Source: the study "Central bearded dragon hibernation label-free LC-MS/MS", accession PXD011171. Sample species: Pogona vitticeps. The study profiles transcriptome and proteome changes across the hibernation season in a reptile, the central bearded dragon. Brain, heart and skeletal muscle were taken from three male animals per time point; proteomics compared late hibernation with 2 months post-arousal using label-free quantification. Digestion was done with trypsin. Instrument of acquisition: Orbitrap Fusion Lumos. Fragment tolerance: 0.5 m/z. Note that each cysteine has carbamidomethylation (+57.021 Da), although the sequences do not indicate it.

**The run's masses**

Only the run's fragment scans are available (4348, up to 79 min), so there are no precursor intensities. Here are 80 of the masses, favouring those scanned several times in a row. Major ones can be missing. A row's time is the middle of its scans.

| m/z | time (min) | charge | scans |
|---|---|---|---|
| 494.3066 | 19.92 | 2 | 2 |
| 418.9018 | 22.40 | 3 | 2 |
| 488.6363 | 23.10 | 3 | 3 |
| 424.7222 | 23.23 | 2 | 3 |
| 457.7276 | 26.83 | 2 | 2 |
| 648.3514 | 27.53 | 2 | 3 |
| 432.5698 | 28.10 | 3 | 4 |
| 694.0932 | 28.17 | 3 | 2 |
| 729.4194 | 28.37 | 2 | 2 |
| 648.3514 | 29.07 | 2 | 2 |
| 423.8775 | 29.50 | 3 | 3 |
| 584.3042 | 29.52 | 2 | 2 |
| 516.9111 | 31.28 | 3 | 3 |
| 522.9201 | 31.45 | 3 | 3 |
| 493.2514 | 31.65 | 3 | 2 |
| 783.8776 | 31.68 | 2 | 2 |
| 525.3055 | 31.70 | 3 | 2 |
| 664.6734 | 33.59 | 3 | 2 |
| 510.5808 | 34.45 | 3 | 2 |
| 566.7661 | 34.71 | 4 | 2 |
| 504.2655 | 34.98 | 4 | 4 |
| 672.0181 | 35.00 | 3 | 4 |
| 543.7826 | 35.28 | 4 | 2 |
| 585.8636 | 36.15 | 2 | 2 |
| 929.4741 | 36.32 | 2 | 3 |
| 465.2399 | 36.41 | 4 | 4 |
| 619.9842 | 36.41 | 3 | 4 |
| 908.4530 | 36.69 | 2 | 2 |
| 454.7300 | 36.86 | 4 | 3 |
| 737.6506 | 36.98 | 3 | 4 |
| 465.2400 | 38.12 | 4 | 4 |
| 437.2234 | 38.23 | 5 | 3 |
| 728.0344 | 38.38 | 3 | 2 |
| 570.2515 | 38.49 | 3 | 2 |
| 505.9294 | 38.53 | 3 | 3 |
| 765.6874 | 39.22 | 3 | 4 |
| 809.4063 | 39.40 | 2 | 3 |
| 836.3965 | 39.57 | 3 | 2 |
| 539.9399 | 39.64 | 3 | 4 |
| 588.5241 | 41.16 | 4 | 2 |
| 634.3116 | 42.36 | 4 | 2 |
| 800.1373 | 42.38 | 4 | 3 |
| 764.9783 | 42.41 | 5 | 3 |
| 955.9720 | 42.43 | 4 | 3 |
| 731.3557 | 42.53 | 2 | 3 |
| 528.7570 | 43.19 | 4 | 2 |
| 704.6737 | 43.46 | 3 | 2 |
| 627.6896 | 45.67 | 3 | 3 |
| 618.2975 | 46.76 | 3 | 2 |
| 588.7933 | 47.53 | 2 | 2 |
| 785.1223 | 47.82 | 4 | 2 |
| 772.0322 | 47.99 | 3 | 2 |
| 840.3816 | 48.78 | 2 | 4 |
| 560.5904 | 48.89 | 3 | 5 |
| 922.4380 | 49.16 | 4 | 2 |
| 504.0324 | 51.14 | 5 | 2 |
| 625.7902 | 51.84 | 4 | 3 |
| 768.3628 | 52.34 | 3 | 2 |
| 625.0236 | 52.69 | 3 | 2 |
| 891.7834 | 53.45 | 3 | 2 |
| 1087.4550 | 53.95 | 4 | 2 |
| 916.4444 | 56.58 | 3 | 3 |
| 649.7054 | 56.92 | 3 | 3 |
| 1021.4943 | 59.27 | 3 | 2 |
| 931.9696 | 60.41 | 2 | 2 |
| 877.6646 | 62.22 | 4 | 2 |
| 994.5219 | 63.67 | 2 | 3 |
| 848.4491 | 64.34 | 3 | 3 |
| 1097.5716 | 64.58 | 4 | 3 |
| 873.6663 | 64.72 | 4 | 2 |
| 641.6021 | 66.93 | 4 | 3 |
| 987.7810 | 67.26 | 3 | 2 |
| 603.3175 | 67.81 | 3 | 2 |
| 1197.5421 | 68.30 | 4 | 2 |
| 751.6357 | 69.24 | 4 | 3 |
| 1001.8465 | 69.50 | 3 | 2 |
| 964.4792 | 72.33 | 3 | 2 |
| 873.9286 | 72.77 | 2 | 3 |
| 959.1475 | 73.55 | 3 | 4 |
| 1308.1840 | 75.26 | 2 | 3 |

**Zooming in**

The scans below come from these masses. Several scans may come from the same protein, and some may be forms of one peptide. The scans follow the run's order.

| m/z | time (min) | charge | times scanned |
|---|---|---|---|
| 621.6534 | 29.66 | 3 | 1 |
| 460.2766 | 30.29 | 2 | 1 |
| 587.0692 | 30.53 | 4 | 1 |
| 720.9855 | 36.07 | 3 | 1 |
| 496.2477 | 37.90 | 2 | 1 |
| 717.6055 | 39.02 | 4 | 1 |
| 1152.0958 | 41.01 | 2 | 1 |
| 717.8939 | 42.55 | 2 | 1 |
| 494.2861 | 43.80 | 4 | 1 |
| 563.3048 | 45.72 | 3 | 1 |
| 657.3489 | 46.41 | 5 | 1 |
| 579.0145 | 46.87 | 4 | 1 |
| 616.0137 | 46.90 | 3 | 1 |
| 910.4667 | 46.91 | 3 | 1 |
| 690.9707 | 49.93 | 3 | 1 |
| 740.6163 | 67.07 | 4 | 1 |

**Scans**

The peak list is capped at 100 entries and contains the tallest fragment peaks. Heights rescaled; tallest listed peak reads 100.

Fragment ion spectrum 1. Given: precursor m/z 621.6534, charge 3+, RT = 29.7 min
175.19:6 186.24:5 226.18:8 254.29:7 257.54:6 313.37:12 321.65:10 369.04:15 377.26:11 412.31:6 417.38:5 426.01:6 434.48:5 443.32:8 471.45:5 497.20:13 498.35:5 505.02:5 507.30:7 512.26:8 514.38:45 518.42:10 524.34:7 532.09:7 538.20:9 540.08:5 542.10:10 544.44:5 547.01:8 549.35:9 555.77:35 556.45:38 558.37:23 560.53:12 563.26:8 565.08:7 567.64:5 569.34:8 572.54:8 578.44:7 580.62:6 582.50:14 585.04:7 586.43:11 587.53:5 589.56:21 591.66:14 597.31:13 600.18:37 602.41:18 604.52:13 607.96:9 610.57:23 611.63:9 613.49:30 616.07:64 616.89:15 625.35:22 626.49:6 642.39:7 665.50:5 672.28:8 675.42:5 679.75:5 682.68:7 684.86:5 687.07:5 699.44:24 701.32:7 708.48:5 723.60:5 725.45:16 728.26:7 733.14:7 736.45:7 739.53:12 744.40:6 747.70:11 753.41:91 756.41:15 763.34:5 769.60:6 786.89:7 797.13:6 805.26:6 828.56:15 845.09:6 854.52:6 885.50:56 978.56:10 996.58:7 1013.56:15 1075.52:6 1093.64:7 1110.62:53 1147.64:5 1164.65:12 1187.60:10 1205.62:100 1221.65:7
Putative IDs:
#1 RPDQQQPQGEGKPIER - 99%
Assignments:
175.19  y1
226.18  a2
254.29  b2
313.37  b5++
321.65  y5++
377.26  b6++
417.38  y3
443.32  y8++
497.20  b4
498.35  b4 M+1
507.30  y9++
514.38  y4
518.42  b9++
555.77  y10++
597.31  a5
602.41  b11-H2O++
616.07  precursor-H2O+++
625.35  b5
626.49  b5 M+1
642.39  y5
699.44  y6
753.41  b6
828.56  y7
885.50  y8
978.56  b8
996.58  y9-NH3
1013.56  y9
1110.62  y10
1164.65  b10

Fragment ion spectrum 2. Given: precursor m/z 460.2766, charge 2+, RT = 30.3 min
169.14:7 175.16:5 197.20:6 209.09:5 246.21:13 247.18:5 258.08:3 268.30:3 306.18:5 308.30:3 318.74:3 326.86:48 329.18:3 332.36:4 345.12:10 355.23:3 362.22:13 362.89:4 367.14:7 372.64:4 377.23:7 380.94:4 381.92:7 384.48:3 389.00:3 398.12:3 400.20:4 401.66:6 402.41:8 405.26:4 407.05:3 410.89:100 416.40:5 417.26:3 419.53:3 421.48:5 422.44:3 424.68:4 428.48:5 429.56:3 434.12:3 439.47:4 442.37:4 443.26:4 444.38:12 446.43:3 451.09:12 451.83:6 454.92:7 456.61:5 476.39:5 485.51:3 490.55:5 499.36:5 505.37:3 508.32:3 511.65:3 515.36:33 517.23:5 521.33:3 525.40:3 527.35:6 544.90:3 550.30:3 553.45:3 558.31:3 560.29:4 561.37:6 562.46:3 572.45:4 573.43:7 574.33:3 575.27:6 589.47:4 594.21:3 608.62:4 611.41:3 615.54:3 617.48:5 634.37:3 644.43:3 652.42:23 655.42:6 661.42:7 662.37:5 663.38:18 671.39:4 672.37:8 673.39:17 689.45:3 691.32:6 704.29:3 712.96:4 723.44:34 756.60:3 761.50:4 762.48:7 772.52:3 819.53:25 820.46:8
Putative IDs:
#1 VPAHAVVAR - 99%
Assignments:
169.14  a2
175.16  y1
197.20  b2
246.21  y2
326.86  y6++
345.12  y3
362.22  y7++
405.26  b4
410.89  y8++
444.38  y4
451.09  precursor-H2O++
476.39  b5
515.36  y5
575.27  b6
652.42  y6
723.44  y7

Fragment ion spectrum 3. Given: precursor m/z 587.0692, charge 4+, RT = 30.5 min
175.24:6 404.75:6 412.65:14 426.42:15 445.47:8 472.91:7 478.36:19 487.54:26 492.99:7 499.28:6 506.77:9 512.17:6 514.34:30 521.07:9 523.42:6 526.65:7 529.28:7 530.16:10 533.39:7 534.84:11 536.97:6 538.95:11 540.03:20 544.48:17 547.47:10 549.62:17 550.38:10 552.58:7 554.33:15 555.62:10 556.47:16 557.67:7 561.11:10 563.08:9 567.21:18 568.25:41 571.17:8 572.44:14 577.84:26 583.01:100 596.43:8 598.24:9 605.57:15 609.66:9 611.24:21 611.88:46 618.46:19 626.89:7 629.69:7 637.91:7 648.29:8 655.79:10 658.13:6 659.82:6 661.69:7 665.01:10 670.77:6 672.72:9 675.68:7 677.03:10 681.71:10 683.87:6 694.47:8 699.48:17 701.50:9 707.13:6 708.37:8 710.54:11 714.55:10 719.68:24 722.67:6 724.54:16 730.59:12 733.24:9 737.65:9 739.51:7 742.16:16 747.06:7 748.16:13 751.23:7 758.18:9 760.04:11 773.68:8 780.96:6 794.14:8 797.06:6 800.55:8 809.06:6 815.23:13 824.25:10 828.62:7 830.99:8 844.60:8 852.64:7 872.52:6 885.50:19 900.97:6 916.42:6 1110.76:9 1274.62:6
Against scan 1, the neutral mass is about 482.31 Da heavier. Recurring here: that scan's y1, y4, y6, y7, y8 and y10. Moved by the same mass, divided by the ion's charge: scan 1's b5++ to 554.33 (b9++ here), b6++ to 618.46 (b10++ here), y9++ to 748.16 (y13++ here).
Putative IDs:
#1 RIGRRPDQQQPQGEGKPIER - 99%
Assignments:
175.24  y1
426.42  b7++
514.34  y4
554.33  b9++
583.01  precursor-H2O++++
618.46  b10++
683.87  y12++
699.48  y6
748.16  y13++
824.25  b14++
828.62  y7
852.64  b15++
885.50  y8
916.42  b16++
1110.76  y10

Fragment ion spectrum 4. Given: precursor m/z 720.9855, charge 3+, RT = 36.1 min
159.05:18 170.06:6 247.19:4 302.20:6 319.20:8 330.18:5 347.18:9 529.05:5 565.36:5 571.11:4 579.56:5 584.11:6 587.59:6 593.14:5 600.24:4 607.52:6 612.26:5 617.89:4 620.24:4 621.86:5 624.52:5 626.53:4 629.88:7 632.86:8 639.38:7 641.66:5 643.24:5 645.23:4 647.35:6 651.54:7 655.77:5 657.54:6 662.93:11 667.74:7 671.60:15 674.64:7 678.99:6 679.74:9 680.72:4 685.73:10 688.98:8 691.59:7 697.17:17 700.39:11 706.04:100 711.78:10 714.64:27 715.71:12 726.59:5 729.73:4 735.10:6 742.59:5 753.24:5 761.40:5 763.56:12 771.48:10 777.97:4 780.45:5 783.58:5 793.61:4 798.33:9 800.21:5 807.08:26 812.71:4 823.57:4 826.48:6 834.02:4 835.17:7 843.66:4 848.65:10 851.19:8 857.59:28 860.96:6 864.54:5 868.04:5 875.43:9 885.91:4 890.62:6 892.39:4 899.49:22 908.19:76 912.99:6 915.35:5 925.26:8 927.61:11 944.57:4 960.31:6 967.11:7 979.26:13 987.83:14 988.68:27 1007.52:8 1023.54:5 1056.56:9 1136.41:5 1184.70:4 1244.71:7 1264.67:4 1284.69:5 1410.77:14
Putative IDs:
#1 WCTTSDPEQEKCHNLQK - 99%
Assignments:
159.05  immonium W
319.20  a2
347.18  b2
529.05  y8++
639.38  y5
657.54  y10++
697.17  y11-H2O++
706.04  y11++
763.56  y12++
807.08  y13++
848.65  y14-H2O++ or b7
857.59  y14++
908.19  y15++
927.61  y7
979.26  y16-H2O++
987.83  y16++
1056.56  y8
1184.70  y9
1410.77  y11

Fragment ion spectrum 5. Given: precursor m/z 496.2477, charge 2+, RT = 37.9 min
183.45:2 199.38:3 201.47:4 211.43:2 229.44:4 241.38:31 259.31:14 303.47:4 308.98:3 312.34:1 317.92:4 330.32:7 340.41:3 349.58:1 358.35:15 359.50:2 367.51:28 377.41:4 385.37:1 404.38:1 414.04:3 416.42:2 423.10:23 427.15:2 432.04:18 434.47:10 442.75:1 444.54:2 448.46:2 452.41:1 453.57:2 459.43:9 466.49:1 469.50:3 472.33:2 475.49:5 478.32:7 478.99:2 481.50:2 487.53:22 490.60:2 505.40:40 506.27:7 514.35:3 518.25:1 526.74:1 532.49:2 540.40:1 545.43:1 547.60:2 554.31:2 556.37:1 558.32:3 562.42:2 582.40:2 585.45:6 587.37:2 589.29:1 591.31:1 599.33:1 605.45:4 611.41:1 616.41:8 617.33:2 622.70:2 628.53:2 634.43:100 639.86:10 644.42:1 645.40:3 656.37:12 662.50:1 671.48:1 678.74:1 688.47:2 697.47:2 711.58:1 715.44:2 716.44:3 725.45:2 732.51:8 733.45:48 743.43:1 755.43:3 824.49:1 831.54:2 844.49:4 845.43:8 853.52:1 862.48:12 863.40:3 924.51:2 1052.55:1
Putative IDs:
#1 [Acetyl]-SEVEAMRK - 99%
Assignments:
241.38  b2-H2O
259.31  b2
303.47  y2
317.92  y5++
330.32  a3
340.41  b3-H2O
358.35  b3
359.50  b3 M+1
367.51  y6++
423.10  y7-H2O++ or b7++
432.04  y7++
434.47  y3
487.53  precursor-H2O++
505.40  y4
506.27  y4 M+1
558.32  b5
616.41  y5-H2O
634.43  y5
716.44  y6-NH3
733.45  y6
844.49  y7-H2O
862.48  y7
863.40  y7 M+1

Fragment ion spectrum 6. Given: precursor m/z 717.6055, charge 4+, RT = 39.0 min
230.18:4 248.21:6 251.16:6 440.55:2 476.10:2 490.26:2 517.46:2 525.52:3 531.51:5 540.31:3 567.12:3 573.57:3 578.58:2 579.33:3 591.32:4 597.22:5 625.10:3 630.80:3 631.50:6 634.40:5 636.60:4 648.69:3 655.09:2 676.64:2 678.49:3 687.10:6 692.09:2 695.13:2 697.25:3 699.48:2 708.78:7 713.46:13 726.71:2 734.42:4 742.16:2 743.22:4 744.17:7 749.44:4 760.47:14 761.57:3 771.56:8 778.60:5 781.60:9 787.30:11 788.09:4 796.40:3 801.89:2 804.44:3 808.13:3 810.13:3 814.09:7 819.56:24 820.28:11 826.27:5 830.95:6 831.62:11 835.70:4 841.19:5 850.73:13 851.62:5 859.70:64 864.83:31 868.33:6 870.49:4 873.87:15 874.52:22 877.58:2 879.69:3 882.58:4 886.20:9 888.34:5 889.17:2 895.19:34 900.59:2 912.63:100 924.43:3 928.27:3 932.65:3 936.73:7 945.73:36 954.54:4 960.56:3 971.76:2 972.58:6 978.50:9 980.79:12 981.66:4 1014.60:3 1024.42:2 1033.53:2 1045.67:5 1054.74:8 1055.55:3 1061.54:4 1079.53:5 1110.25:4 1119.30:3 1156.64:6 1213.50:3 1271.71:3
Putative IDs:
#1 TKSASGVEFATAGSSNTDTGKVHGSLETK - 99%
Assignments:
248.21  y2
631.50  b7
634.40  y6
713.46  precursor-H2O++++
760.47  b8
761.57  b8 M+1
771.56  y7
787.30  y15++
850.73  y17-H2O++
859.70  y17++
870.49  y8
874.52  b27+++ or y27-H2O+++
886.20  y18-H2O++
895.19  y18++
945.73  y19++
978.50  b10
980.79  y9-H2O or y20++
1079.53  b11
1156.64  y11
1271.71  y12

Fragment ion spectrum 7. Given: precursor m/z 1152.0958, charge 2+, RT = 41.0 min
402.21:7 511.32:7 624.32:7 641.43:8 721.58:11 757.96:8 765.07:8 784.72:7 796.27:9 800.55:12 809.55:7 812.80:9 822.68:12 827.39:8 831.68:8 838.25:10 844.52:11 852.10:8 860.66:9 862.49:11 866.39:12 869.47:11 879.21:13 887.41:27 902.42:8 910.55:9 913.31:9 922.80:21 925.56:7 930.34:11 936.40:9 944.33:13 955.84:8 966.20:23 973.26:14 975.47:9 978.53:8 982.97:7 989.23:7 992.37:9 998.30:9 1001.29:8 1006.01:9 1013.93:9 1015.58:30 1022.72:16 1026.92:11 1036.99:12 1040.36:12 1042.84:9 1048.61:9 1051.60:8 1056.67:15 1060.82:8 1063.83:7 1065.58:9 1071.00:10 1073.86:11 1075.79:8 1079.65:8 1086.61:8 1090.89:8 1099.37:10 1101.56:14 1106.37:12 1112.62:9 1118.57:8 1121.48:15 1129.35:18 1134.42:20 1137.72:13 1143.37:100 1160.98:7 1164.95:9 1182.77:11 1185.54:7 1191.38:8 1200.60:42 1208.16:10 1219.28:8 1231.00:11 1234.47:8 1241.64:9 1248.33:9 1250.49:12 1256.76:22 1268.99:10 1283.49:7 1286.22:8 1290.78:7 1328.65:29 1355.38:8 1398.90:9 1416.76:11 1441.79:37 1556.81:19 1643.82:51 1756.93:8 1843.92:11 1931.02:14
Putative IDs:
#1 TGTISSISDLQGKKSCHTGLGR - 99%
Assignments:
402.21  y4
721.58  y13++
822.68  y15++
862.49  b9
879.21  y16++
887.41  y8
966.20  y18++
975.47  b10
1015.58  y9
1022.72  y19++
1086.61  b11-NH3
1101.56  y21++
1143.37  precursor-H2O++
1200.60  y11
1328.65  y12
1416.76  b14
1441.79  y13
1556.81  y14
1643.82  y15
1756.93  y16
1843.92  y17
1931.02  y18

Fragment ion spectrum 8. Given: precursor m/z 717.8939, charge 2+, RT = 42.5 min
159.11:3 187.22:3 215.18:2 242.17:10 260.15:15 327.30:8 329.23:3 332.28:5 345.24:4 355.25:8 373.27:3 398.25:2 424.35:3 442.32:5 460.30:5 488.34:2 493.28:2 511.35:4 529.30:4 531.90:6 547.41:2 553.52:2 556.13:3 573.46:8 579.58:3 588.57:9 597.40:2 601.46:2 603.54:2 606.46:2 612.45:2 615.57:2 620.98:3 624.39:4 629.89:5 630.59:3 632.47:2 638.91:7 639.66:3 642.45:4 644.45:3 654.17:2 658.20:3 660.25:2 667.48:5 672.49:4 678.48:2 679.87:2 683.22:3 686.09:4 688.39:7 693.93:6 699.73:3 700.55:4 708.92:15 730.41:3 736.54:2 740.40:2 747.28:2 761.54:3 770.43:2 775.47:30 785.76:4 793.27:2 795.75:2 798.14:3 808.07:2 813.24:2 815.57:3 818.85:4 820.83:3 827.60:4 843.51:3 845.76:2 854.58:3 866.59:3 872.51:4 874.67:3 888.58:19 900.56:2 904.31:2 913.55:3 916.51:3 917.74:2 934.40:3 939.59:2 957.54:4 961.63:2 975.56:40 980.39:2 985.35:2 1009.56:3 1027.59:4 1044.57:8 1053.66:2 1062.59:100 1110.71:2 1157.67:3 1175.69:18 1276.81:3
Relative to scan 7, the neutral mass is about 868.40 Da lighter. Shifted by that mass: scan 7's y11 to 332.28 (y3 here), y13 to 573.46 (y5 here), y14 to 688.39 (y6 here), y15 to 775.47 (y7 here), y16 to 888.58 (y8 here).
Putative IDs:
#1 TGTISSISDLQGKK - 99%
Assignments:
159.11  b2
242.17  b3-H2O
260.15  b3
332.28  y3
345.24  a4
355.25  b4-H2O
373.27  b4
529.30  b6-H2O
547.41  b6
573.46  y5
588.57  y11++
642.45  b7-H2O
688.39  y6
708.92  precursor-H2O++
775.47  y7
888.58  y8
975.56  y9
1044.57  y10-H2O
1062.59  y10
1157.67  y11-H2O
1175.69  y11
1276.81  y12

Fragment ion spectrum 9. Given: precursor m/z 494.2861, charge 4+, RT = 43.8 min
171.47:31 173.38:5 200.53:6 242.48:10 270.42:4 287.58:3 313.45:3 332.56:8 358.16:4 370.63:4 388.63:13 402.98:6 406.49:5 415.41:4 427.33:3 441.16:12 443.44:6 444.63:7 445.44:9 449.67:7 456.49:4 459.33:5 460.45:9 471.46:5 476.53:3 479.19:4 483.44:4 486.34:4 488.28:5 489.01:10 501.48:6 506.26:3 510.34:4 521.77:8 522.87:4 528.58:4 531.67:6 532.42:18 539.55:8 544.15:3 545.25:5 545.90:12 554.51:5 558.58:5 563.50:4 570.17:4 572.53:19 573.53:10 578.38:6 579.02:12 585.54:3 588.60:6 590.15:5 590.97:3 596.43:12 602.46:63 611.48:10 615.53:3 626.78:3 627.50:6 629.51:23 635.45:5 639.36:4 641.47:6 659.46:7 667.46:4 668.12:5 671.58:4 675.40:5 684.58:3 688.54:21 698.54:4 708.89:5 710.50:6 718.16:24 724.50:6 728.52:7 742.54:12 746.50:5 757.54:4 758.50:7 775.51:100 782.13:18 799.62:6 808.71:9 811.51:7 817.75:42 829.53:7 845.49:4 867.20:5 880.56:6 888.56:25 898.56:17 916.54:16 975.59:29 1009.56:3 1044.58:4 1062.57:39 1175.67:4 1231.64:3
Relative to scan 8, this peptide measures about 539.34 Da heavier. Shared peaks include that scan's y3, y6, y7, y8, y9, y10, y11 and y11++. Shifted by that mass: scan 8's b2 to 698.54 (b8 here), b3 to 799.62 (b9 here).
Putative IDs:
#1 AVAVAKTGTISSISDLQGKK - 99%
Assignments:
171.47  b4++ or b2
242.48  b3
332.56  y3
388.63  y7++
460.45  y4
521.77  y15+++
588.60  y11++
602.46  y18+++
641.47  b7
667.46  y13++
688.54  y6
698.54  b8
718.16  y14++
757.54  y7-H2O
775.51  y7
782.13  y15++
799.62  b9
808.71  y16-H2O++
817.75  y16++
867.20  y17++
888.56  y8
975.59  y9
1062.57  y10
1175.67  y11

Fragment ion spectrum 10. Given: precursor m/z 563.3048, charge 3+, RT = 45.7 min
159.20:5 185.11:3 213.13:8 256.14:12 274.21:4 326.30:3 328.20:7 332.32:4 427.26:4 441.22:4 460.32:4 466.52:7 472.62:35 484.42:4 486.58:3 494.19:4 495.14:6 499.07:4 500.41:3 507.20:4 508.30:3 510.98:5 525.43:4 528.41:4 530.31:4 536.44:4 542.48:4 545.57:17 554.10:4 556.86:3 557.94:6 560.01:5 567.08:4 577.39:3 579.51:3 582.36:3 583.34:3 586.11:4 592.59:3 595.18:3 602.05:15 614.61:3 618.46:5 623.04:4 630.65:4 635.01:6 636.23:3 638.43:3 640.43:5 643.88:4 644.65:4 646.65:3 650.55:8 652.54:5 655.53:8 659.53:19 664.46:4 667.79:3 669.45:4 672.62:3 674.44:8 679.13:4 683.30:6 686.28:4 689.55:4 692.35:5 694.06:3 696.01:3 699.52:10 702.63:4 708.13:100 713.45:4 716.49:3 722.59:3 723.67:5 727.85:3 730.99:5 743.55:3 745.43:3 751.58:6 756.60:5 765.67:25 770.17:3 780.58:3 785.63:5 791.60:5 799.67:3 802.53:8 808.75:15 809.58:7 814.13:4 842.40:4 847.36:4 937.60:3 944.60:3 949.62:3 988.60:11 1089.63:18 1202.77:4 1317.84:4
Putative IDs:
#1 ASDPDITWQTLKGKK - 99%
Assignments:
256.14  b3-H2O
274.21  b3
332.32  y3
460.32  y4
472.62  y12+++
545.57  y9++
602.05  y10++
650.55  y11-H2O++
659.53  y11++
674.44  y6
708.13  y12++
765.67  y13++
802.53  y7
808.75  y14++
988.60  y8
1089.63  y9
1202.77  y10
1317.84  y11

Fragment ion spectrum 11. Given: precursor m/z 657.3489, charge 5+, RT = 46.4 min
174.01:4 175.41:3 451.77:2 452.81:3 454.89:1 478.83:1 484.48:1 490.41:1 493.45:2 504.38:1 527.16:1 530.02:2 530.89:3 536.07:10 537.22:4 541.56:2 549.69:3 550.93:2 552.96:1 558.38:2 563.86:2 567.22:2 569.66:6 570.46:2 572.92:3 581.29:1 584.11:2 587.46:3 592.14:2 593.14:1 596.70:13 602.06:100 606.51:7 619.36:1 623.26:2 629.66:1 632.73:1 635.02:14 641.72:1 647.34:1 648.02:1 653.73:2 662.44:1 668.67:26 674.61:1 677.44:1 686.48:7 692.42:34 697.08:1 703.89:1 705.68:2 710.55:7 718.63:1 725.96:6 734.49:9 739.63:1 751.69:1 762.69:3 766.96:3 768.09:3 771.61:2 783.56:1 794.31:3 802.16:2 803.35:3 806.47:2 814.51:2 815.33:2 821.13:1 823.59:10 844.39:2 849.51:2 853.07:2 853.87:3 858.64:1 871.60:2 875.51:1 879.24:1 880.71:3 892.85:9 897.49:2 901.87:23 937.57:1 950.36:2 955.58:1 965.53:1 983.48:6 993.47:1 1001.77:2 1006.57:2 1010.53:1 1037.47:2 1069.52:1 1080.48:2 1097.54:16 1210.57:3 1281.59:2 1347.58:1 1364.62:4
Putative IDs:
#1 SIQDHEICNLATVPTHGVVTRPERAQVVR - 90%
Assignments:
823.59  b7
853.07  y15++
892.85  y16-H2O++
901.87  y16++ or y24+++
983.48  b8
1097.54  b9
1210.57  b10
1364.62  b12-H2O

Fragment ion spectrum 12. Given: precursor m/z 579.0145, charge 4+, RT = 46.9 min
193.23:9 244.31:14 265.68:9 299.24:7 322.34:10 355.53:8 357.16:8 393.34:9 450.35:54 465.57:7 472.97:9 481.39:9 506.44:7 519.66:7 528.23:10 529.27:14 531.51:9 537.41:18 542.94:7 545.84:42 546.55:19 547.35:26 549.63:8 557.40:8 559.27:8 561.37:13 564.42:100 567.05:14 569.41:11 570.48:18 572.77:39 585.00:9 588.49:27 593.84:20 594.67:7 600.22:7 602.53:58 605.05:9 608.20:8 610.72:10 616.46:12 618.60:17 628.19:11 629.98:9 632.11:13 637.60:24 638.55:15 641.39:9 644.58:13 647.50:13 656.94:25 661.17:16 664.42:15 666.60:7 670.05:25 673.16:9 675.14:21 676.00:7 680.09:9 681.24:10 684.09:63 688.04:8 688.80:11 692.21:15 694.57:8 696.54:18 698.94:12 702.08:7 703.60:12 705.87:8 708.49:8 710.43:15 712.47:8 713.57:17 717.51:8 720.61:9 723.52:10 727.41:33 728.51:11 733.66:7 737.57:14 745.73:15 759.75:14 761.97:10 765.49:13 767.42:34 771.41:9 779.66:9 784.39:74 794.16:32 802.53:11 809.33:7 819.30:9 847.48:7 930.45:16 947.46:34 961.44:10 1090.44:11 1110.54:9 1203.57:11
Putative IDs:
#1 NKCKDNSNEIYYGYNGAFR - 99%
Assignments:
322.34  y2
393.34  y3
450.35  y4
481.39  b8++
545.84  b9++
564.42  y5
602.53  b10++
684.09  b11++
727.41  y6
728.51  y6 M+1
765.49  b12++
767.42  y7-NH3
784.39  y7
794.16  b13++
847.48  b7
930.45  y8-NH3
947.46  y8
961.44  b8
1090.44  b9
1110.54  y9
1203.57  b10

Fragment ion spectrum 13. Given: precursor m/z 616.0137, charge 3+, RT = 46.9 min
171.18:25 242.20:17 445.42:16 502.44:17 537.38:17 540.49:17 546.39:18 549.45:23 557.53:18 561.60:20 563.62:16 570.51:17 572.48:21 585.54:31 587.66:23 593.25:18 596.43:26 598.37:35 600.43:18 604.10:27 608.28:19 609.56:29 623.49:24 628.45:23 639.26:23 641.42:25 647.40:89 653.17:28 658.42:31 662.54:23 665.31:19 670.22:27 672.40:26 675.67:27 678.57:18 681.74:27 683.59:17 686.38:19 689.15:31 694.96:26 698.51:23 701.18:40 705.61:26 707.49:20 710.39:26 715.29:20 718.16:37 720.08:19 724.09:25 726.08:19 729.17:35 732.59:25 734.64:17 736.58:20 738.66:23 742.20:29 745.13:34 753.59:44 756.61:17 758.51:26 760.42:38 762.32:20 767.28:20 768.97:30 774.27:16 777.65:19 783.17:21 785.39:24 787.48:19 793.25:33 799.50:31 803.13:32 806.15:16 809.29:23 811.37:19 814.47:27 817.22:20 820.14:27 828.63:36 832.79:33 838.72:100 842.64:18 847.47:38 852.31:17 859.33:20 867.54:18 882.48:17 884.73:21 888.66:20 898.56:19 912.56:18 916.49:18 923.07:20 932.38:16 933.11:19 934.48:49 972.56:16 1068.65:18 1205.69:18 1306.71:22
Compared with scan 9, this peptide measures about 128.10 Da lighter. The peaks in common include scan 9's b3, b7, b8 and b9. Shifted by that mass, divided by the ion's charge: that scan's y7 to 647.40 (y6 here), y8 to 760.42 (y7 here), y9 to 847.47 (y8 here), y10 to 934.48 (y9 here), y15++ to 718.16 (y14++ here).
Putative IDs:
#1 AVAVAKTGTISSISDLQGK - 99%
Assignments:
171.18  b2
242.20  b3
445.42  y4
600.43  b13++
641.42  b7
647.40  y6
698.51  b8
701.18  b15++
718.16  y14++
753.59  y15++
760.42  y7
799.50  b9
803.13  y16++
838.72  y17++
847.47  y8
912.56  b10
934.48  y9
1068.65  b12-H2O
1205.69  y12
1306.71  y13

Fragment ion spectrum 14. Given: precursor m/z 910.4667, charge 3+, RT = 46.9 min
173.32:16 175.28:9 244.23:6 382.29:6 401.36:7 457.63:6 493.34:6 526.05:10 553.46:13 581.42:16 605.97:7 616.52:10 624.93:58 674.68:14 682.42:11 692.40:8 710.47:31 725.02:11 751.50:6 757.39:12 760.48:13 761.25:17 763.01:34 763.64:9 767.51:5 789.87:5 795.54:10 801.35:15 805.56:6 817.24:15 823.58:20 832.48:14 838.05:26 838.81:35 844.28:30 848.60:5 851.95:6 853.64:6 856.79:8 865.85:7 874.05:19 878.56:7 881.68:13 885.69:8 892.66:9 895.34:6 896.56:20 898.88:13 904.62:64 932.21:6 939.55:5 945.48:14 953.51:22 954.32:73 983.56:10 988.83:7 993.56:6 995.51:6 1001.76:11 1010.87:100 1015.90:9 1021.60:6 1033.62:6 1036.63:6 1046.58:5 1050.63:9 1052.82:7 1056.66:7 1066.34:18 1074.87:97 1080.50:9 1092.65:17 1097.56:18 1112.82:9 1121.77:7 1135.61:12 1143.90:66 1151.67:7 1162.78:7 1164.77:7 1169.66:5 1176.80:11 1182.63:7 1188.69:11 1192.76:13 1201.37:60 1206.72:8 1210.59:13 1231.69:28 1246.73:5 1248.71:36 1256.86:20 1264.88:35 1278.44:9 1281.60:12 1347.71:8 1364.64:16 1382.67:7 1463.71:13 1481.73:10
Relative to scan 11, the neutral mass is about 553.33 Da lighter. Shared peaks include that scan's b7, b8, b9 and b10.
Putative IDs:
#1 SIQDHEICNLATVPTHGVVTRPER - 99%
Assignments:
173.32  a2
175.28  y1
401.36  y3
526.05  y9++
553.46  a5
581.42  b5
605.97  b10++
624.93  y11++
674.68  y12++
682.42  a6
710.47  b6
725.02  y13++
751.50  y14-H2O++
757.39  y6
760.48  y14++
763.01  y20+++
801.35  y21+++
805.56  b7-H2O
817.24  y15++
823.58  b7
856.79  y7
874.05  y16++
881.68  y23+++
896.56  y8-NH3
904.62  precursor-H2O+++
954.32  y17++
983.56  b8
1001.76  y18-H2O++
1010.87  y18++
1033.62  y9-NH3
1036.63  b19++
1050.63  y9
1066.34  y19-H2O++
1074.87  y19++
1080.50  b9-NH3
1097.56  b9
1143.90  y20++
1151.67  y10
1182.63  a10
1201.37  y21++
1210.59  b10
1231.69  y11-NH3
1248.71  y11
1278.44  b23++
1281.60  b11
1347.71  y12
1364.64  b12-H2O
1382.67  b12
1463.71  b13-H2O
1481.73  b13

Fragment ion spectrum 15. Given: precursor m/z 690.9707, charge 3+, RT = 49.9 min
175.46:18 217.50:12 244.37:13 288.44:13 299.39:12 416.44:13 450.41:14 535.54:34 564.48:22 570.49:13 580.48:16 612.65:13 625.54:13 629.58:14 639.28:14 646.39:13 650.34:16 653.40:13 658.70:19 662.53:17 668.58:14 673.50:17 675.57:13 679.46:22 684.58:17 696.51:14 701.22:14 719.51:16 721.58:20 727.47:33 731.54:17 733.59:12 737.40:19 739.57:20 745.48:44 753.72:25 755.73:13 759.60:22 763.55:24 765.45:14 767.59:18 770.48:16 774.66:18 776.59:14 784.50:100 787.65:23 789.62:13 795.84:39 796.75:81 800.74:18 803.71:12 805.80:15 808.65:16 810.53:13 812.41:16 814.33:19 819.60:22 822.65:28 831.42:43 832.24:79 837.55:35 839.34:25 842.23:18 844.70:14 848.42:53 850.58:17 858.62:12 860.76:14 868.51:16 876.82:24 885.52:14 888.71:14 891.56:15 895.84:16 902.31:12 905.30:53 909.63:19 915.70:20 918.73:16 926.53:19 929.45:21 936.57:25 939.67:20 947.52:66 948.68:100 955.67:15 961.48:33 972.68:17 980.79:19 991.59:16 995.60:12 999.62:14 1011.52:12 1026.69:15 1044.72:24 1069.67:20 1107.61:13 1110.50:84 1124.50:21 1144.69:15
Against scan 12, this peptide measures about 242.14 Da lighter. Recurring here: that scan's y4, y5, y6, y7, y8 and y9. Moved by the same mass: that scan's b9 to 848.42 (b7 here), b10 to 961.48 (b8 here).
Putative IDs:
#1 CKDNSNEIYYGYNGAFR - 99%
Assignments:
450.41  y4
564.48  y5
612.65  y10++
727.47  y6
745.48  b12-H2O++
784.50  y7
848.42  b7
947.52  y8
948.68  b16++
961.48  b8
1110.50  y9
1124.50  b9

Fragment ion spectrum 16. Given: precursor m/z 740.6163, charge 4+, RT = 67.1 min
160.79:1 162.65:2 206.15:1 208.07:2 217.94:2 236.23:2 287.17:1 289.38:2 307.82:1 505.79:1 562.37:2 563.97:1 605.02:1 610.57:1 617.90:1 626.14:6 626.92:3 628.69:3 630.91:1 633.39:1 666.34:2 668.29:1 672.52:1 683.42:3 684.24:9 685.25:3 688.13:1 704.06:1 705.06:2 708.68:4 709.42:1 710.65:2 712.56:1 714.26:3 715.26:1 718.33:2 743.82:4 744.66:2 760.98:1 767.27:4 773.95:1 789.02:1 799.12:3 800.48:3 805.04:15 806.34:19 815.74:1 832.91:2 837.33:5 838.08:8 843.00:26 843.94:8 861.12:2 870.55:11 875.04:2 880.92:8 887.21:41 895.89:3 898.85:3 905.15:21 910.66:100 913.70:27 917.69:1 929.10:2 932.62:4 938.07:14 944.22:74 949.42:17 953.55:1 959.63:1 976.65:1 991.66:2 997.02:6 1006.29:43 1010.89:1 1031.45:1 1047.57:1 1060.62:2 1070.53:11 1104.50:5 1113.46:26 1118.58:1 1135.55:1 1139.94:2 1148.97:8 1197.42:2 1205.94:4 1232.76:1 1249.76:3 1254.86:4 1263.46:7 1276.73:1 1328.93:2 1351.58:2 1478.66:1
Putative IDs: unassigned

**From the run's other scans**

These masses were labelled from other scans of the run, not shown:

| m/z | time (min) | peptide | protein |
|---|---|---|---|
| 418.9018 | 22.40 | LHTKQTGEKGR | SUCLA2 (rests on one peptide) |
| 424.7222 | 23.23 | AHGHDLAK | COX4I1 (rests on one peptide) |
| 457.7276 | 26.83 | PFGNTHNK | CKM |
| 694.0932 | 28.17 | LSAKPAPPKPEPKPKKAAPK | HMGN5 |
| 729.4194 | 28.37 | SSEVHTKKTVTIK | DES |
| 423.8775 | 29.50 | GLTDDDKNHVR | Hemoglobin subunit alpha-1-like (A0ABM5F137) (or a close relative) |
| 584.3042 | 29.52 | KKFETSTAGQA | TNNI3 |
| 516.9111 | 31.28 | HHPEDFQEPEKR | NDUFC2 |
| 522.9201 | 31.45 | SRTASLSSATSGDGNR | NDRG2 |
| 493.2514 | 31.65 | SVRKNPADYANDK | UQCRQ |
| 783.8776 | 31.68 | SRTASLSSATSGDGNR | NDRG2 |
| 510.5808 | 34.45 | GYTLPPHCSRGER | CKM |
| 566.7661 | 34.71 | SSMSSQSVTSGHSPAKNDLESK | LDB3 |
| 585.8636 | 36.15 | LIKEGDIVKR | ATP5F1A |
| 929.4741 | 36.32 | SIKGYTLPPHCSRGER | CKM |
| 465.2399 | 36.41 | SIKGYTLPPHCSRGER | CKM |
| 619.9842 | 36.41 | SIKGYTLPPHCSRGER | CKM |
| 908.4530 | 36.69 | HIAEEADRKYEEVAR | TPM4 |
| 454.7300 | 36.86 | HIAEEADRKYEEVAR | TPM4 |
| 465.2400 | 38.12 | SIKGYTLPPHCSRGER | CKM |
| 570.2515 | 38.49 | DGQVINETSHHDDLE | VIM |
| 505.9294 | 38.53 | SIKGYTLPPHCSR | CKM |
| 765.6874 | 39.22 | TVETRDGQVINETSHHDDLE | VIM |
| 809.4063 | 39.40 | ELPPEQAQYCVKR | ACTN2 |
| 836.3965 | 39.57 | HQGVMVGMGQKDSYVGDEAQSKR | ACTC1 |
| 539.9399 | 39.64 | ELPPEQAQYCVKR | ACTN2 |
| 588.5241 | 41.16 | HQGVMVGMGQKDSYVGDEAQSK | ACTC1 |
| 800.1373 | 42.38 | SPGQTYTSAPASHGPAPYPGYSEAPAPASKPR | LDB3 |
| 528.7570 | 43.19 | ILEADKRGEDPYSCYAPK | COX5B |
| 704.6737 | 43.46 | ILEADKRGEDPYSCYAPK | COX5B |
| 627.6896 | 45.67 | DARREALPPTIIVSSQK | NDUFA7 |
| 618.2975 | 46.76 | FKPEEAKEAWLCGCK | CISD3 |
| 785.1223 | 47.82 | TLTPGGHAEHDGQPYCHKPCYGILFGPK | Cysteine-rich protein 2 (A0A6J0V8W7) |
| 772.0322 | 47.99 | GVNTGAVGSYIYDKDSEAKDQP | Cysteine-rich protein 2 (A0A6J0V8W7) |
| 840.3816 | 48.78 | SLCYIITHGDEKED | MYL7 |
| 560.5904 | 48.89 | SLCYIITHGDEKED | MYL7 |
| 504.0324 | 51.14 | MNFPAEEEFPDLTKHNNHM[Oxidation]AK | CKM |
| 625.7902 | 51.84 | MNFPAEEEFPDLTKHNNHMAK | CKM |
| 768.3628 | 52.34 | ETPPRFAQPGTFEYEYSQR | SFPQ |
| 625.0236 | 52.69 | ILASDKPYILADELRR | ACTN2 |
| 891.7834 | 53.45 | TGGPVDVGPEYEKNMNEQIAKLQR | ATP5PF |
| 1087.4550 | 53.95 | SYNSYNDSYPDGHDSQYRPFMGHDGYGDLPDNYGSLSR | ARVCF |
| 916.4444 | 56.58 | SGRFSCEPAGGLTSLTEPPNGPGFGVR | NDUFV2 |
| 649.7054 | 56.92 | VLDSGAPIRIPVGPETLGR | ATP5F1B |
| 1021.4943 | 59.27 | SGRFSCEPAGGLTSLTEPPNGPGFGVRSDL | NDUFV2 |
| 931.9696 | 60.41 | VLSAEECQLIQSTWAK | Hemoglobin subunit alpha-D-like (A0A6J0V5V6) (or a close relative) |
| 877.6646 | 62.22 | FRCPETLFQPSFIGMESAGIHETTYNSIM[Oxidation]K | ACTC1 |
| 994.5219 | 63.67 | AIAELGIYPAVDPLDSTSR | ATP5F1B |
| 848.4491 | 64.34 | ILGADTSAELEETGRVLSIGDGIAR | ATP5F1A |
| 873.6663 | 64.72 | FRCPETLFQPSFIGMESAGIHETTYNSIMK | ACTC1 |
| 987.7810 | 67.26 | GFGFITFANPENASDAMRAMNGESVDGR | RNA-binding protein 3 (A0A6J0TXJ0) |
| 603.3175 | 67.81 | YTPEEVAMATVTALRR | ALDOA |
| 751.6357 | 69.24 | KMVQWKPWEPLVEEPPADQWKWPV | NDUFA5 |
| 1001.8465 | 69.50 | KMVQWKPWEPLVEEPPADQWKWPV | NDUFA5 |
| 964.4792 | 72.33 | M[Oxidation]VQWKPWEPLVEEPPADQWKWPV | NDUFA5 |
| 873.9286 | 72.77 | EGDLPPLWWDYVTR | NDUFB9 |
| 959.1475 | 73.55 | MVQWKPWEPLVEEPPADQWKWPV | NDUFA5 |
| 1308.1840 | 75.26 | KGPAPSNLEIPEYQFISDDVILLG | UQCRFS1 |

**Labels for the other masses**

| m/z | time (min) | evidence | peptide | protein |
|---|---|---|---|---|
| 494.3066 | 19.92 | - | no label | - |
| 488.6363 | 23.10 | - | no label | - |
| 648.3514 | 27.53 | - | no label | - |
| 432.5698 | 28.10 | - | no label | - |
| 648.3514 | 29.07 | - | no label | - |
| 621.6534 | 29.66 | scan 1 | RPDQQQPQGEGKPIER | SERBP1 |
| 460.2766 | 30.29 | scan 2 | VPAHAVVAR | Serotransferrin (A0A6J0T3Z2) |
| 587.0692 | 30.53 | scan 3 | RIGRRPDQQQPQGEGKPIER | SERBP1 |
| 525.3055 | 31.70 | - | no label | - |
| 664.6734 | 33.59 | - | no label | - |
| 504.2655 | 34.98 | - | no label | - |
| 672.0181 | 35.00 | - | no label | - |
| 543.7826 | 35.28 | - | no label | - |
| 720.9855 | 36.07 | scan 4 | WCTTSDPEQEKCHNLQK | Serotransferrin (A0A6J0T3Z2) |
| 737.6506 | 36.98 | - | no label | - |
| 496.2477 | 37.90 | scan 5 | [Acetyl]-SEVEAMRK | COX6B1 |
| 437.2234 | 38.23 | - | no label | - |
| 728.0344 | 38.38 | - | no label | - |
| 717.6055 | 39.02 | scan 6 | TKSASGVEFATAGSSNTDTGKVHGSLETK | VDAC2 |
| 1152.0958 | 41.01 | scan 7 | TGTISSISDLQGKKSCHTGLGR | Serotransferrin (A0A6J0T3Z2) |
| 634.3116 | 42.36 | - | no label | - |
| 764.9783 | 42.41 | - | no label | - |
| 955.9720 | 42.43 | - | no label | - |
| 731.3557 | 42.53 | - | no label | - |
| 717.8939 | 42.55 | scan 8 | TGTISSISDLQGKK | Serotransferrin (A0A6J0T3Z2) |
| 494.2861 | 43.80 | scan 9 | AVAVAKTGTISSISDLQGKK | Serotransferrin (A0A6J0T3Z2) |
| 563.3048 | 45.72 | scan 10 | ASDPDITWQTLKGKK | Serotransferrin (A0A6J0T3Z2) |
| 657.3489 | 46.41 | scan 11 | SIQDHEICNLATVPTHGVVTRPERAQVVR | Serotransferrin (A0A6J0T3Z2) |
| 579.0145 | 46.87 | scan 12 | NKCKDNSNEIYYGYNGAFR | Serotransferrin (A0A6J0T3Z2) |
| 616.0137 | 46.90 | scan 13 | AVAVAKTGTISSISDLQGK | Serotransferrin (A0A6J0T3Z2) |
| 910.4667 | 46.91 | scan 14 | SIQDHEICNLATVPTHGVVTRPER | Serotransferrin (A0A6J0T3Z2) |
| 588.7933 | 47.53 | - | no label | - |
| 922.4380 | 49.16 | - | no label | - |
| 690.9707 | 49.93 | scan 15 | CKDNSNEIYYGYNGAFR | Serotransferrin (A0A6J0T3Z2) |
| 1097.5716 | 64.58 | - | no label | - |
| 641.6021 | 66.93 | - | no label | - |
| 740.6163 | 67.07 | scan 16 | no label | - |
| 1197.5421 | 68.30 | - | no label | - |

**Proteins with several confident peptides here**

- Scans 1 and 3: 2 peptides of SERPINE1 mRNA-binding protein 1 isoform X1 (SERBP1, A0A6J0TVA7). These scans cover residues 142-161 of its 460 residues.
- Scans 2, 4, 7, 8, 9, 10, 11, 12, 13, 14 and 15: 11 peptides of Serotransferrin (TF, A0A6J0T3Z2). These scans cover residues 25-41, 109-136, 261-269, 451-465, 528-546 and 593-621 of its 702 residues.